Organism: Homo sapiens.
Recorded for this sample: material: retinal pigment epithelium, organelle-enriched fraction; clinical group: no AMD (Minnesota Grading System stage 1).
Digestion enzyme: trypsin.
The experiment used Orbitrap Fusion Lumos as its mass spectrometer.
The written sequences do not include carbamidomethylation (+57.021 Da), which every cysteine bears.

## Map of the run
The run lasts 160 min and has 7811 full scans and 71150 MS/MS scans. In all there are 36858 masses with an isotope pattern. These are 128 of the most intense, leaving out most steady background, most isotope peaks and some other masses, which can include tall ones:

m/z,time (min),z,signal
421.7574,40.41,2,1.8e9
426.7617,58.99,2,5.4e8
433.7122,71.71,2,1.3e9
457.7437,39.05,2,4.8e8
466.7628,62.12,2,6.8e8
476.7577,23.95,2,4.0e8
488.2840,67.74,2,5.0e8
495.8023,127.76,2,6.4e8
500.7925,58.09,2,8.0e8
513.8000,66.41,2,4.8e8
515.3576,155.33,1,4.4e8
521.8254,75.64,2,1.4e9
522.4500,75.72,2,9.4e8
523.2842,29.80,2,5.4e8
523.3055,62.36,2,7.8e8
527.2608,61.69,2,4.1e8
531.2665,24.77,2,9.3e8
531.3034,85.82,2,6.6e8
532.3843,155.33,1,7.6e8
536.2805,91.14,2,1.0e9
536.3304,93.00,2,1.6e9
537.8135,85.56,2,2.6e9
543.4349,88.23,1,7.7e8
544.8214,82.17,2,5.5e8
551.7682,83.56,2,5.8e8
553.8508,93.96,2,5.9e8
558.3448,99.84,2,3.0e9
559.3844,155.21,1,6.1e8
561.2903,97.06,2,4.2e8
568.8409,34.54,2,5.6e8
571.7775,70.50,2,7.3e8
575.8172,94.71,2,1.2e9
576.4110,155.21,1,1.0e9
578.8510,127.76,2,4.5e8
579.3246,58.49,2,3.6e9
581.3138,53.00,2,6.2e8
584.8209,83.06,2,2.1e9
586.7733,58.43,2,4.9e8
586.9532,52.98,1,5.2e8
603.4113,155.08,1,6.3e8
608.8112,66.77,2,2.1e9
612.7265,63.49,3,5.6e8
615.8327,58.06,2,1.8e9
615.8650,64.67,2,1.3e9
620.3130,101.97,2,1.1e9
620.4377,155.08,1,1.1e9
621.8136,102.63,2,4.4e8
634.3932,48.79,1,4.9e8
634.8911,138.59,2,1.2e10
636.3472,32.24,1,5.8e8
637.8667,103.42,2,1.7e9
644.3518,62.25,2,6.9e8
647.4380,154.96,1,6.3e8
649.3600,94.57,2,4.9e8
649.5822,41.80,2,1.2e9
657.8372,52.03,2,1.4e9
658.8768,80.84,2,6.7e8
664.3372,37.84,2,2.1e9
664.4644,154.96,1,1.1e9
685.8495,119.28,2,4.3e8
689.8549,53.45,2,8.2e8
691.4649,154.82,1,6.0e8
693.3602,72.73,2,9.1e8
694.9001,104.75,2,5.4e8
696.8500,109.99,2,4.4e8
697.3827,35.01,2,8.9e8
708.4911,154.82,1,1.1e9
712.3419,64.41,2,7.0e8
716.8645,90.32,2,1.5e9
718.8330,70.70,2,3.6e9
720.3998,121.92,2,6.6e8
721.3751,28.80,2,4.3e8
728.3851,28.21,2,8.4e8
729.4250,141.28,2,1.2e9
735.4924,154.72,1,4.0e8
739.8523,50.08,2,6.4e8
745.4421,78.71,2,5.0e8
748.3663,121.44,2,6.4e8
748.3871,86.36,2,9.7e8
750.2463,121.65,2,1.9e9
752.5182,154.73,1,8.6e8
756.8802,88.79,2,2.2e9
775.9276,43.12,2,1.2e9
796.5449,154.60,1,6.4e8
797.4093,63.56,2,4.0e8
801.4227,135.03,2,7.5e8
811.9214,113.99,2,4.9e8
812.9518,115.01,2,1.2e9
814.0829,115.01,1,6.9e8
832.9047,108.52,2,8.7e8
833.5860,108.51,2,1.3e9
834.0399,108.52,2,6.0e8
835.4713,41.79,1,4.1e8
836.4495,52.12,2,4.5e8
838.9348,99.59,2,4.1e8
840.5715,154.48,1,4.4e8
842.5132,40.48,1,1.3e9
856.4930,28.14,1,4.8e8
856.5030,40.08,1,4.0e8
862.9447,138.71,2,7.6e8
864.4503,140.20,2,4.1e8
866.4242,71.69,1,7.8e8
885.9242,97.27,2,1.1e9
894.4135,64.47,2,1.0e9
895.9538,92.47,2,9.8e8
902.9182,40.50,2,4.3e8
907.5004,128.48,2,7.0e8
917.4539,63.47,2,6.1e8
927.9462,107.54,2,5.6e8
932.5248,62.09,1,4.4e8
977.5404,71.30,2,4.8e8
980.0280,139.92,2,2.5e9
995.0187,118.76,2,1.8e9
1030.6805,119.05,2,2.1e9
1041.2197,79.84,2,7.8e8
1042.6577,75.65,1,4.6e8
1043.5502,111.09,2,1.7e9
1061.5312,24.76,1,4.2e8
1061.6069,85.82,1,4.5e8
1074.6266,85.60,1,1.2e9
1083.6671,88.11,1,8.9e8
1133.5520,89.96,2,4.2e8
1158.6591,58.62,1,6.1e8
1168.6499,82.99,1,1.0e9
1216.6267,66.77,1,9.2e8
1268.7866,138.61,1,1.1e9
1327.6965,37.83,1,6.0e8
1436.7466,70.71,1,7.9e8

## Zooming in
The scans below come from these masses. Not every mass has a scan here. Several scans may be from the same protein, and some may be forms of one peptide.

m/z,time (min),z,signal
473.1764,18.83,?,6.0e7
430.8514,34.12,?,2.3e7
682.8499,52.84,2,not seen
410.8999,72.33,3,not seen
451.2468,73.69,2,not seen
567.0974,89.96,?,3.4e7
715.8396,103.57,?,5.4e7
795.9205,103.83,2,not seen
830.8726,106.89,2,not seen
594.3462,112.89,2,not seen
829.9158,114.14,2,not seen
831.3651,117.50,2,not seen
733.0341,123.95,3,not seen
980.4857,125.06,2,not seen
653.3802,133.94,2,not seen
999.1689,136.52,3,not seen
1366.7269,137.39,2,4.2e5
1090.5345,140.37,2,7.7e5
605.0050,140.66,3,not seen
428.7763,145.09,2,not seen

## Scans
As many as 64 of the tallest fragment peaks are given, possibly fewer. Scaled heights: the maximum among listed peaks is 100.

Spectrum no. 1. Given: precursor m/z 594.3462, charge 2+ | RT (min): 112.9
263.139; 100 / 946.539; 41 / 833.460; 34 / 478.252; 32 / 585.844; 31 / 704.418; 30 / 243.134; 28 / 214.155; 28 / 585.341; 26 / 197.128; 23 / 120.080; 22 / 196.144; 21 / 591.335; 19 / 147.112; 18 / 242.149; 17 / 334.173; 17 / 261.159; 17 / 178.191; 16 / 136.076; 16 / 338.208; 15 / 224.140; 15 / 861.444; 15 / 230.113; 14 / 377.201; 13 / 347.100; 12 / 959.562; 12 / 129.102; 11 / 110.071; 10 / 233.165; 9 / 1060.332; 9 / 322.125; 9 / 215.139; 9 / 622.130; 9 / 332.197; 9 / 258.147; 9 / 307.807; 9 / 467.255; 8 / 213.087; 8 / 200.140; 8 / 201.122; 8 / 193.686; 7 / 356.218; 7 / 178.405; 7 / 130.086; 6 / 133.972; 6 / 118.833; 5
Interpreted peaks: y1 (147.112), y3 (377.201), y4 (478.252), y5 (591.335), y6 (704.418), y7 (833.460), y8 (946.539), b2 (242.149), y1-18 (129.102), y1-17 (130.086), y2-18 (258.147), b2-18 (224.140), b3-17 (338.208), b4-17 (467.255), a2 (214.155), parent-18^2+ (585.341), int(IT-18) (197.128), int(IT) (215.139), int(LE) (243.134), int(LLE) (356.218), parent-18^2+ isotope (585.844)
Proposed peptide: QLLEIITTEK, probability 99%

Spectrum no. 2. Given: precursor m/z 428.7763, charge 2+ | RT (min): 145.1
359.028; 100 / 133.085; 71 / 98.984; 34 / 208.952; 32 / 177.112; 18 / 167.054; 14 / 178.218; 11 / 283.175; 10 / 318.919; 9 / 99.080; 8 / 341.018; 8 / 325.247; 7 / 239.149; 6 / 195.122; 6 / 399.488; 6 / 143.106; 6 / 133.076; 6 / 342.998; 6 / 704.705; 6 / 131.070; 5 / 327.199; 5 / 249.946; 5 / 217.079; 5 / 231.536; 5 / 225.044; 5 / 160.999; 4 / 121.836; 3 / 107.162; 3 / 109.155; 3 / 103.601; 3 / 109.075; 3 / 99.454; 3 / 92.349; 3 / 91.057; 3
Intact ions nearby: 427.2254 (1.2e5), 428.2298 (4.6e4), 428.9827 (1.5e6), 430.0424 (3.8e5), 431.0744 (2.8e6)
Interpreted peaks: b3 (327.199)
Proposed peptide: NIVAKRR, probability 60%

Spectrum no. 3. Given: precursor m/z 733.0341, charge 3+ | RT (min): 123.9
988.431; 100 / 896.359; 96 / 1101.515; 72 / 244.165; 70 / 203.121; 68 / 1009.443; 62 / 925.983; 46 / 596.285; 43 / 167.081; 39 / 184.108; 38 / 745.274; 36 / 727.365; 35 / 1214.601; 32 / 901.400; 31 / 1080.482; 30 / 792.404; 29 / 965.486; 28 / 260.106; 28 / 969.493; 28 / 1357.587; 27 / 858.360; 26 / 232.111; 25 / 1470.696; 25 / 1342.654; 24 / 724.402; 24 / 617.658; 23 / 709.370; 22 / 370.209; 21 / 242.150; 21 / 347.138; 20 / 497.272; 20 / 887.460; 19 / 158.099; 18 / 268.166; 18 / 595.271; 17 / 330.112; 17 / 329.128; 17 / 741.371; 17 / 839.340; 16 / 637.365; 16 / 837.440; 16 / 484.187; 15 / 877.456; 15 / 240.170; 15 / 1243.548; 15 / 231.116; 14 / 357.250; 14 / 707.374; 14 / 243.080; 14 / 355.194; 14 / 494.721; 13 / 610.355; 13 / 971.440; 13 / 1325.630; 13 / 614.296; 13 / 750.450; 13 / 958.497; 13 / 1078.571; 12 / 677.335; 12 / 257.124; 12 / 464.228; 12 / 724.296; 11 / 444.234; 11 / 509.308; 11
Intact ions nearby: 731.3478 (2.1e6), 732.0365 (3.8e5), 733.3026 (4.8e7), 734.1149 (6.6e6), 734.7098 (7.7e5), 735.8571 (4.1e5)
Interpreted peaks: y2 (244.165), y3 (357.250), y6 (741.371), y7 (901.400), y8 (988.431), y8^2+ (494.721), y9 (1101.515), y10 (1214.601), y11 (1342.654), y13^2+ (792.404), y15^2+ (877.456), y16^2+ (925.983), y16^3+ (617.658), y17^2+ (969.493), b2 (260.106), b3 (347.138), b6 (614.296), y11-17 (1325.630), b2-17 (243.080), b3-18 (329.128), b3-17 (330.112), b5-17 (484.187), b6-18 (596.285), b7-18 (709.370), b9-18 (965.486), b10-18 (1078.571), a2 (232.111), parent-17^3+ (727.365), int(IQ) (242.150), int(QQ) (257.124), int(PGI) (268.166), int(SPGI) (355.194), int(IQQ) (370.209), int(PGIIQ) (509.308), int(PGIIQQ) (637.365)
Proposed peptide: QMSPGIIQQLLSCSCHLPK, probability 99%

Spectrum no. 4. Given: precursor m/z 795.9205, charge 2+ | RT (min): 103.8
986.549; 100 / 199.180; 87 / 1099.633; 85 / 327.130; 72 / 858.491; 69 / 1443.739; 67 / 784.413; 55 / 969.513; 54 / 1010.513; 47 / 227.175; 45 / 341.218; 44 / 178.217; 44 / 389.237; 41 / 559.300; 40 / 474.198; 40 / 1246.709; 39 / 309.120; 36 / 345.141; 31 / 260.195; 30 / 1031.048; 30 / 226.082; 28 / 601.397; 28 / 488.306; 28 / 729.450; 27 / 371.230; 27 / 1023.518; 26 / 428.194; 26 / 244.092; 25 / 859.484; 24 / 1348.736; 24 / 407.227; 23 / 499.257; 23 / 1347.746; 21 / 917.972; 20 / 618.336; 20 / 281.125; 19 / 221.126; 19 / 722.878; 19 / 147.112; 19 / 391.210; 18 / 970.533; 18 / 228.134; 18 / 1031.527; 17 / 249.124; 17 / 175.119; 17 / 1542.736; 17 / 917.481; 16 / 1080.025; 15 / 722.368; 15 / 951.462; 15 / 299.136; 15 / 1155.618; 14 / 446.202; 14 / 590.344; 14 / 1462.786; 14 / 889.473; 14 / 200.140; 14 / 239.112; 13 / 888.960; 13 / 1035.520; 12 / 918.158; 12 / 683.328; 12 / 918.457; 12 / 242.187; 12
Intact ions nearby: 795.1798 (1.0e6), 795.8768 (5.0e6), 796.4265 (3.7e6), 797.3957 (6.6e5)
Interpreted peaks: y1 (147.112), y2 (260.195), y3 (389.237), y4 (488.306), y5 (601.397), y6 (729.450), y7 (858.491), y8 (986.549), y9 (1099.633), y10 (1246.709), y11 (1347.746), b2 (244.092), b3 (345.141), y2-18 (242.187), y3-18 (371.230), y8-17 (969.513), y12-17^2+ (722.878), b2-18 (226.082), b3-18 (327.130), b4-18 (474.198), int(TF-28) (221.126), int(TF) (249.124), int(QLV) (341.218)
Proposed peptide: ENTFLQEQLVELK, probability 99%

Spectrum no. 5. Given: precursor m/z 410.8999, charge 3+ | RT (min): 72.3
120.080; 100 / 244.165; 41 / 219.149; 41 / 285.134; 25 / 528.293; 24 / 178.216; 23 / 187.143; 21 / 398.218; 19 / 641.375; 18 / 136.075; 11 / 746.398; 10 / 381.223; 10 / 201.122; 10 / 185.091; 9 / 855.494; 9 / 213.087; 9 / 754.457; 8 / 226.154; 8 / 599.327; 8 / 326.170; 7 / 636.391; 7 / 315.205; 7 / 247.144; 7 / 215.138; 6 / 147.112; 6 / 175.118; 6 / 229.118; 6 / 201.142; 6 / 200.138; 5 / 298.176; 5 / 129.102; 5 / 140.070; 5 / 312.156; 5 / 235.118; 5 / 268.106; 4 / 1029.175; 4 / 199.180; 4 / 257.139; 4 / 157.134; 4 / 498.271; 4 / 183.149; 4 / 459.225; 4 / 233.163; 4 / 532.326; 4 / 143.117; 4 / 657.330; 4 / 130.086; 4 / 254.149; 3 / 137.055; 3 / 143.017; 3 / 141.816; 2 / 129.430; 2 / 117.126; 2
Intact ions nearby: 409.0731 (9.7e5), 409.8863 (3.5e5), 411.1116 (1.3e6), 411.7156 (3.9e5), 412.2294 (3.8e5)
Interpreted peaks: y1 (147.112), y2 (244.165), y3 (381.223), y4 (528.293), y5 (641.375), y6 (754.457), b2 (247.144), y1-18 (129.102), y1-17 (130.086), y2-18 (226.154), b4-18 (459.225), a2 (219.149), int(TL-28) (187.143), int(VE-28) (201.122), int(TL) (215.138), int(VE) (229.118), int(HP) (235.118), int(FH-28) (257.139), int(FH) (285.134), int(IFH) (398.218), F immonium (120.080)
Proposed peptide: FVETLIFHPK, probability 99%

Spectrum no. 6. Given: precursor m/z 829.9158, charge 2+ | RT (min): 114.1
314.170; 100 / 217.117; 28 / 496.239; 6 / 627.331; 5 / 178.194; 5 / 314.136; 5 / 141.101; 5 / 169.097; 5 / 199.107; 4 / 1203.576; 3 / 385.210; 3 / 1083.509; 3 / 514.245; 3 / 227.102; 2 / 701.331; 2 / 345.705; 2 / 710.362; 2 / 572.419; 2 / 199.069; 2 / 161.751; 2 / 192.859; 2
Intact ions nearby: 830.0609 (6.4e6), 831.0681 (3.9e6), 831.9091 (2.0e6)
Interpreted peaks: y2 (217.117), y3 (314.170), y4 (385.210), b12 (1203.576), y2-18 (199.107), int(AP-28) (141.101), int(AP) (169.097), int(PE) (227.102), int(PES) (314.136), int(PESSLI) (627.331)
Proposed peptide: GAAPESSLITFEAAPPT, probability 90%

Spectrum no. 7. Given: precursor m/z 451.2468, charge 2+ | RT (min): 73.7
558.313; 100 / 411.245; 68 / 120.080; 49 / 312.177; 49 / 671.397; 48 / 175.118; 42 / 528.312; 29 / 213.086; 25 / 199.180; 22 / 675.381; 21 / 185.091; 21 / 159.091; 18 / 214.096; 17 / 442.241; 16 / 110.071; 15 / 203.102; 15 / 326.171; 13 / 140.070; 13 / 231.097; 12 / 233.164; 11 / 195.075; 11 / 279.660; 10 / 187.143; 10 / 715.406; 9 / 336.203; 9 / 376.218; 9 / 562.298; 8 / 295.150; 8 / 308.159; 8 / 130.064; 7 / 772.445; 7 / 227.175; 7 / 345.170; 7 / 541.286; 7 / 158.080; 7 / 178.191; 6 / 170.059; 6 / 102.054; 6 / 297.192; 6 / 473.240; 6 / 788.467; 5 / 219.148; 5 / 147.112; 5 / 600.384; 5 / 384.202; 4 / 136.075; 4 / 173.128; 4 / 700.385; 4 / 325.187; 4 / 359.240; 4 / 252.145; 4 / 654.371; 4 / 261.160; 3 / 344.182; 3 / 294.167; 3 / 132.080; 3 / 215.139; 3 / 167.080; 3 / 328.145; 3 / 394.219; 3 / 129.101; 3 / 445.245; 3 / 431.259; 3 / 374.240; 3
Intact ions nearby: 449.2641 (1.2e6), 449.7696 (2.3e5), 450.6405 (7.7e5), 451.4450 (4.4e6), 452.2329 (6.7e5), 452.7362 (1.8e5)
Interpreted peaks: y1 (175.118), y2 (312.177), y3 (411.245), y4 (558.313), y4^2+ (279.660), y5 (671.397), y5^2+ (336.203), y6 (772.445), b2 (231.097), b3 (344.182), y2-18 (294.167), y2-17 (295.150), y3-17 (394.219), y4-17 (541.286), y5-17 (654.371), b2-18 (213.086), b3-18 (326.171), b4-18 (473.240), a1 (102.054), a2 (203.102), parent-18^2+ (442.241), int(TL-28) (187.143), int(TL) (215.139), int(LF-28) (233.164), int(LF) (261.160), int(FVH) (384.202), H immonium (110.071), F immonium (120.080)
Proposed peptide: ETLFVHR, probability 99%

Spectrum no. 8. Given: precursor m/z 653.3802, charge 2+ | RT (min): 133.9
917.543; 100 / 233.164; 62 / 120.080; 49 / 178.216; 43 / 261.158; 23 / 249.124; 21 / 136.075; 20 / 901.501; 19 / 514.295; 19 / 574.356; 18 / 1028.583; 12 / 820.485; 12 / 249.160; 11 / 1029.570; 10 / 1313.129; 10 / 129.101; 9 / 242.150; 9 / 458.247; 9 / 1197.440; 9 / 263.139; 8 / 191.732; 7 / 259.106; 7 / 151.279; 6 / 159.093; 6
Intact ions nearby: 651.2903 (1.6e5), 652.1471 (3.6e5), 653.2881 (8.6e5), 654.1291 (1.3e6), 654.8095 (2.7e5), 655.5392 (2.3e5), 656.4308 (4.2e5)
Interpreted peaks: y5 (574.356), y7 (820.485), y8 (917.543), b2 (261.158), y1-18 (129.101), y9-17 (1028.583), y9-18^2+ (514.295), a2 (233.164), int(LQ) (242.150), F immonium (120.080)
Proposed peptide: FLQPFVNLLSK, probability 90%

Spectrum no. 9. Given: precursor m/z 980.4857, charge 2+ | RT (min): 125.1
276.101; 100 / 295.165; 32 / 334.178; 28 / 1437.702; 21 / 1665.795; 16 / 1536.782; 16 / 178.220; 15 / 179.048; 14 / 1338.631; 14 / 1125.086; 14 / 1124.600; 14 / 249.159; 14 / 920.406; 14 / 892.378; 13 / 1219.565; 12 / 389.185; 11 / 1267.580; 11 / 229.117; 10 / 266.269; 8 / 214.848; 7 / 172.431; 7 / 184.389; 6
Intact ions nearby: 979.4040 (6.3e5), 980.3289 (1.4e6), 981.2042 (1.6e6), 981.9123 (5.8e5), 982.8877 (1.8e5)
Interpreted peaks: y2 (295.165), b3 (334.178), b12 (1338.631), b13 (1437.702), b14 (1536.782), b15 (1665.795)
Proposed peptide: AVYLGELPHDQDVVEYI, probability 90%

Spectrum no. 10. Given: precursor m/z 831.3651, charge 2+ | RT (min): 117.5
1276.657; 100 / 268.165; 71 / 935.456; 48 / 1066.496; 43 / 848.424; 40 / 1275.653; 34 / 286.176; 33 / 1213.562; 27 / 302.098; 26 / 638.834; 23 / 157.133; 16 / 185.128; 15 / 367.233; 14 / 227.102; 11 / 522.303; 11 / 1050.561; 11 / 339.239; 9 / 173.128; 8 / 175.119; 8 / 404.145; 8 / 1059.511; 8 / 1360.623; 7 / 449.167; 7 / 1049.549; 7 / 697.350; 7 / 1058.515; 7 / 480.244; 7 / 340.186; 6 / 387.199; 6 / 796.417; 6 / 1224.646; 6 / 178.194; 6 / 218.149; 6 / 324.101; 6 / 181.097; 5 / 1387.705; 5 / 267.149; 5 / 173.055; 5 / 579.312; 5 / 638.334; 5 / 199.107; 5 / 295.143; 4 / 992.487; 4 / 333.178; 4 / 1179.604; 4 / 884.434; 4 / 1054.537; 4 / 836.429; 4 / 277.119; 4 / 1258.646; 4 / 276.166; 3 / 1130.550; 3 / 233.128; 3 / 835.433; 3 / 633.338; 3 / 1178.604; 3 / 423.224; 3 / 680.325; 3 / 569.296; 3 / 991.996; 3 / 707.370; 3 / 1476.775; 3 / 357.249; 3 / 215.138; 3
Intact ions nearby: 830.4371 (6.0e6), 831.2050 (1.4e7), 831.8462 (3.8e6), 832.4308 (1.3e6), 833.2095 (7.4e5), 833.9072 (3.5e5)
Interpreted peaks: y1 (175.119), y2 (276.166), y4 (522.303), y7 (848.424), y8 (935.456), y9 (1066.496), y10 (1213.562), y11 (1360.623), b2 (173.055), b3 (302.098), b4 (449.167)
Proposed peptide: N(deam)GEFFMSPNDFVTR, probability 98%

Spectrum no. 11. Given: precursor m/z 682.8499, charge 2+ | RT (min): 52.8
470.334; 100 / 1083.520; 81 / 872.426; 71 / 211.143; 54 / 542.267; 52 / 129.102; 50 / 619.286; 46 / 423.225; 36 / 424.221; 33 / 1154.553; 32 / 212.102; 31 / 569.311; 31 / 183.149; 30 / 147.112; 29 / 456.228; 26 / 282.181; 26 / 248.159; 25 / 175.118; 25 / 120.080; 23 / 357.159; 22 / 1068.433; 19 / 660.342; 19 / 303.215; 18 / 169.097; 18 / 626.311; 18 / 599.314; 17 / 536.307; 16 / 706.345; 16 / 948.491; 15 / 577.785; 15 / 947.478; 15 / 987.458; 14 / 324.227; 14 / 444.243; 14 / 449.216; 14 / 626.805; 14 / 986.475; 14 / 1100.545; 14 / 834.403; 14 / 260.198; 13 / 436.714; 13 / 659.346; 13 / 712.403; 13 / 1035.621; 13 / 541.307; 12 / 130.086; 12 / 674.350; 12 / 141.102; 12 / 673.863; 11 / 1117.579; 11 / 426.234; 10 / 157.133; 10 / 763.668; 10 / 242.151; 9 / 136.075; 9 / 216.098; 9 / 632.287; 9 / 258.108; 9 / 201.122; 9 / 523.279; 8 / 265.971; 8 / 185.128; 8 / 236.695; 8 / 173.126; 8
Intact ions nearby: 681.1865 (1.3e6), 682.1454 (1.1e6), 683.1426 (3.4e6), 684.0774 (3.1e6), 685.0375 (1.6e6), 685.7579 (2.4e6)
Interpreted peaks: y1 (147.112), y4 (424.221), y5 (523.279), y6 (660.342), y8 (872.426), y8^2+ (436.714), y9 (986.475), y10 (1083.520), y10^2+ (542.267), y11 (1154.553), y11^2+ (577.785), y12^2+ (626.311), b2 (211.143), b3 (282.181), y1-18 (129.102), y1-17 (130.086), a2 (183.149), parent-17^2+ (674.350), int(PDHV) (449.216), Y immonium (136.075)
Proposed peptide: LPAPNPDHVGGYK, probability 99%

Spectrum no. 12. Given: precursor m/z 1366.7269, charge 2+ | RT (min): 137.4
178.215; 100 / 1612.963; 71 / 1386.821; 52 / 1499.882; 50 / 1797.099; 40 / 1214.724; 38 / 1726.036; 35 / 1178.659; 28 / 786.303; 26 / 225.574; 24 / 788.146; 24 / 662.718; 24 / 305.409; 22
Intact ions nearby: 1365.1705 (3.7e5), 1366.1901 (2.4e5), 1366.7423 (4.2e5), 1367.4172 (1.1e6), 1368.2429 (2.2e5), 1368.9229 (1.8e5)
Interpreted peaks: y10 (1214.724), y12 (1386.821), y13 (1499.882), y14 (1612.963), y15 (1726.036), y16 (1797.099)
Proposed peptide: TCESDTLEALLLTASERPKPLLFK, probability 90%

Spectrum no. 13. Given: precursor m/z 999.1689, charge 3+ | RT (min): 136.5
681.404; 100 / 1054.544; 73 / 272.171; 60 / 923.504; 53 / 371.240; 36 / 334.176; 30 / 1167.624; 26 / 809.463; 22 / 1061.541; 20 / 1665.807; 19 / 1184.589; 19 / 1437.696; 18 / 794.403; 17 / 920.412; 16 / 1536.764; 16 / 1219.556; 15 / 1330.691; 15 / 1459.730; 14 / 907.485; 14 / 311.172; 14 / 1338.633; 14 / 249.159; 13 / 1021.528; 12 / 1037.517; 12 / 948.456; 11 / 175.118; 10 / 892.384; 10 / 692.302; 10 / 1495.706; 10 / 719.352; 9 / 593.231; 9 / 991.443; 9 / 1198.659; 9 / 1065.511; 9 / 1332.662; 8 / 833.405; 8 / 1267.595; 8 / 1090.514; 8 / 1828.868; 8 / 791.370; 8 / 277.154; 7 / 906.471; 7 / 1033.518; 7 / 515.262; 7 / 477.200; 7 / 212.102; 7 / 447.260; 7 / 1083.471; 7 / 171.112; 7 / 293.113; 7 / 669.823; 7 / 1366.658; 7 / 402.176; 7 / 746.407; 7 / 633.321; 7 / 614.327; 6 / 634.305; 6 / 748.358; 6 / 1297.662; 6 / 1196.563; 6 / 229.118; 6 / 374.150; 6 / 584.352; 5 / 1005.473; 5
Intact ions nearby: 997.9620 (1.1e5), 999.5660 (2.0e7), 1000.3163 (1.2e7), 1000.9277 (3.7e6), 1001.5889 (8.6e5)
Against scan 9, this peptide measures about 1035.53 Da heavier. Recurring here: that scan's b3, b12, b13, b14 and b15. Shifted by that mass: that scan's y2 to 1330.691 (y11 here).
Interpreted peaks: y1 (175.118), y2 (272.171), y3 (371.240), y5 (584.352), y6 (681.404), y7 (809.463), y8 (923.504), y9 (1054.544), y10 (1167.624), y11 (1330.691), y12 (1459.730), b2 (171.112), b3 (334.176), b4 (447.260), b6 (633.321), b7 (746.407), b12 (1338.633), b12^2+ (669.823), b13 (1437.696), b13^2+ (719.352), b14 (1536.764), b15 (1665.807), b15^2+ (833.405), b16 (1828.868), y8-17 (906.471), y9-17 (1037.517), int(PN) (212.102), int(VE) (229.118), int(YL-28) (249.159), int(YL) (277.154), int(EY) (293.113), int(PNV) (311.172), int(MNQ) (374.150), int(PHDQD) (593.231), int(PHDQDV) (692.302)
Proposed peptide: AVYLGELPHDQDVVEYIMNQPNVVPR, probability 99%

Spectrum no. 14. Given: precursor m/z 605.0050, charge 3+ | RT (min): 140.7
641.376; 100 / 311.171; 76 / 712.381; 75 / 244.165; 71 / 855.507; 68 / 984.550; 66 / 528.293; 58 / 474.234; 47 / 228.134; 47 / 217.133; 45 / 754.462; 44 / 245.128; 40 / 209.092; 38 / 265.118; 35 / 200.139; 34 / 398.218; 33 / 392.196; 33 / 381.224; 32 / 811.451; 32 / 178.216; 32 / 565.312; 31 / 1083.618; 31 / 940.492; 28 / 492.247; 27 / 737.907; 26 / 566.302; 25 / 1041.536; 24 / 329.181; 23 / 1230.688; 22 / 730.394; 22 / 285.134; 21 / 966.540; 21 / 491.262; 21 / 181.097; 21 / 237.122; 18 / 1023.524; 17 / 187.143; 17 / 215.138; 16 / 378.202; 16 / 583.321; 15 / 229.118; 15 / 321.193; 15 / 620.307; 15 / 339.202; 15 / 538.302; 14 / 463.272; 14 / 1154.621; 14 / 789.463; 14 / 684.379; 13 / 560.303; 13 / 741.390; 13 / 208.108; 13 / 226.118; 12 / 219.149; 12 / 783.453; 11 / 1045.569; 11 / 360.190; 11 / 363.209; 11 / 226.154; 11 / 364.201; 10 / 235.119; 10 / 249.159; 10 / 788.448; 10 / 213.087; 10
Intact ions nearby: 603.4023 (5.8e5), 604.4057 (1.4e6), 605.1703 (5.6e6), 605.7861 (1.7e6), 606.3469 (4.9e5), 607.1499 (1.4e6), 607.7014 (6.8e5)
Relative to scan 5, the neutral mass is about 582.32 Da heavier. Shared peaks include scan 5's y2, y3, y4, y5 and y6.
Interpreted peaks: y2 (244.165), y3 (381.224), y4 (528.293), y5 (641.376), y5^2+ (321.193), y6 (754.462), y7 (855.507), y8 (984.550), y9 (1083.618), y10 (1230.688), y12^2+ (737.907), b2 (226.118), b3 (339.202), b5 (583.321), b6 (730.394), y2-18 (226.154), y3-17 (364.201), y8-18 (966.540), b2-18 (208.108), b2-17 (209.092), b5-18 (565.312), b5-17 (566.302), b6-18 (712.381), b7-18 (811.451), b8-18 (940.492), b9-18 (1041.536), b10-18 (1154.621), int(TL-28) (187.143), int(TL) (215.138), int(PF-28) (217.133), int(VE) (229.118), int(HP) (235.119), int(PF) (245.128), int(FH) (285.134), int(PFF) (392.196), int(IFH) (398.218), int(PFFV) (491.262), int(PFFVE) (620.307)
Proposed peptide: QPIPFFVETLIFHPK, probability 99%

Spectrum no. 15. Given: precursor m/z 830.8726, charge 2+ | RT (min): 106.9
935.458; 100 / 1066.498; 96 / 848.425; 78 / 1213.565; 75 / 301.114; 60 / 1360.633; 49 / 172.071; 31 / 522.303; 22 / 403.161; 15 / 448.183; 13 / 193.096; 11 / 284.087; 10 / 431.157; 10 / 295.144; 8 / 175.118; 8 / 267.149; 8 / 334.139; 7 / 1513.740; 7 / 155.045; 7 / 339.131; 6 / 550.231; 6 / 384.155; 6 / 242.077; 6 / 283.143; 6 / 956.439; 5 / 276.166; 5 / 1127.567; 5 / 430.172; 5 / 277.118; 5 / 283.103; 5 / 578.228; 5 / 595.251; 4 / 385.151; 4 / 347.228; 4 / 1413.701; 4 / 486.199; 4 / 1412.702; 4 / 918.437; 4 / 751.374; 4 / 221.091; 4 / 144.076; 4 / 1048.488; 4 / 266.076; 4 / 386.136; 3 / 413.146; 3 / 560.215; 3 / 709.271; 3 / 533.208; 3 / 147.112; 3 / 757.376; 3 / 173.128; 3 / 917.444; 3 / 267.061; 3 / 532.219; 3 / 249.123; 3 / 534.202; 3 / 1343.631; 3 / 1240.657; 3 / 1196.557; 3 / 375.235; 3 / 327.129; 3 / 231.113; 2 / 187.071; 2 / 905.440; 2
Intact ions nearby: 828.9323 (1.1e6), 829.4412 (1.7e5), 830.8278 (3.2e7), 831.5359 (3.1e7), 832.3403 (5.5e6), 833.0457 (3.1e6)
Against scan 10, this peptide measures about 0.98 Da lighter. Recurring here: scan 10's y1, y2, y4, y7, y8, y9, y10 and y11. Moved by the same mass: scan 10's b2 to 172.071, b3 to 301.114, b4 to 448.183.
Interpreted peaks: y1 (175.118), y2 (276.166), y3 (375.235), y4 (522.303), y6 (751.374), y7 (848.425), y8 (935.458), y9 (1066.498), y10 (1213.565), y11 (1360.633), b2 (172.071), b3 (301.114), b4 (448.183), b5 (595.251), y8-18 (917.444), y8-17 (918.437), y9-18 (1048.488), b2-17 (155.045), b3-18 (283.103), b3-17 (284.087), b4-18 (430.172), b4-17 (431.157), b5-17 (578.228), b6-17 (709.271), a2 (144.076), int(GE) (187.071), int(EF-28) (249.123), int(FF-28) (267.149), int(EF) (277.118), int(FF) (295.144), int(PND) (327.129), int(GEF) (334.139)
Proposed peptide: NGEFFMSPNDFVTR, probability 99%

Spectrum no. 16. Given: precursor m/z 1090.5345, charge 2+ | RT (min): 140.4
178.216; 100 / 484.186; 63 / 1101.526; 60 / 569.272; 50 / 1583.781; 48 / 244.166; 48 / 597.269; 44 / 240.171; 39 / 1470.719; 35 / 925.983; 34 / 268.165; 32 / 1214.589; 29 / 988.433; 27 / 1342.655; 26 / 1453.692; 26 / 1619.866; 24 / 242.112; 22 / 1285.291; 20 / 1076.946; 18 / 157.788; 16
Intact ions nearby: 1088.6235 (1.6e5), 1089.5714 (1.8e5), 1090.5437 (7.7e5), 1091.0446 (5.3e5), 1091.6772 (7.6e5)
Relative to scan 3, the neutral mass is about 17.03 Da lighter. Shared peaks include that scan's y2, y8, y9, y11 and y16^2+. Shifted by that mass: that scan's b6 to 597.269.
Interpreted peaks: y2 (244.166), y8 (988.433), y9 (1101.526), y11 (1342.655), y12 (1470.719), y16^2+ (925.983), b5 (484.186), b6 (597.269), y12-17 (1453.692), a6 (569.272), int(SPG) (242.112), int(PGI) (268.165)
Proposed peptide: (pyro)-QMSPGIIQQLLSCSCHLPK, probability 99%

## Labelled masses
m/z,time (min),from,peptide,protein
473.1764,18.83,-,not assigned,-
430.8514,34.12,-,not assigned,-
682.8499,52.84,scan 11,LPAPNPDHVGGYK,SLC25A13
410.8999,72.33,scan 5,FVETLIFHPK,SORCS2
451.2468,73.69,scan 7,ETLFVHR,TECR
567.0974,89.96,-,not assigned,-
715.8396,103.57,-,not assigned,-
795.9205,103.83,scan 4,ENTFLQEQLVELK,GOLGA4
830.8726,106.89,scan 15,NGEFFMSPNDFVTR,SLC25A13
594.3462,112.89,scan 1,QLLEIITTEK,HADHA
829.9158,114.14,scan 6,GAAPESSLITFEAAPPT,TMEM115
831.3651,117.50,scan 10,N(deam)GEFFMSPNDFVTR,SLC25A13
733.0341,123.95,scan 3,QMSPGIIQQLLSCSCHLPK,SLC39A12
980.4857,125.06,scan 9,AVYLGELPHDQDVVEYI,UGGT1
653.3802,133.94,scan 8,FLQPFVNLLSK,ABCC9 (or a close relative)
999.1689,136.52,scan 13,AVYLGELPHDQDVVEYIMNQPNVVPR,UGGT1
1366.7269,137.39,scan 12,TCESDTLEALLLTASERPKPLLFK,UGGT1
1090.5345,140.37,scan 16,(pyro)-QMSPGIIQQLLSCSCHLPK,SLC39A12
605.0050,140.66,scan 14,QPIPFFVETLIFHPK,SORCS2
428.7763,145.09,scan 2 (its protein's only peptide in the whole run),NIVAKRR (uncertain),"UNC5D (or a close relative), if the peptide is right (rests on one peptide)"

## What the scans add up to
- Scans 5 and 14: 2 peptides of VPS10 domain-containing receptor SorCS2 (SORCS2, Q96PQ0). These scans cover residues 244-258 of its 1159 residues.
- Scans 9, 12 and 13: 3 peptides of UDP-glucose:glycoprotein glucosyltransferase 1 (UGGT1, Q9NYU2). These scans cover residues 158-181 and 669-694 of its 1555 residues.
- Scans 10, 11 and 15: 2 peptides of Electrogenic aspartate/glutamate antiporter SLC25A13, mitochondrial (SLC25A13, Q9UJS0). These scans cover residues 30-43 and 629-641 of its 675 residues.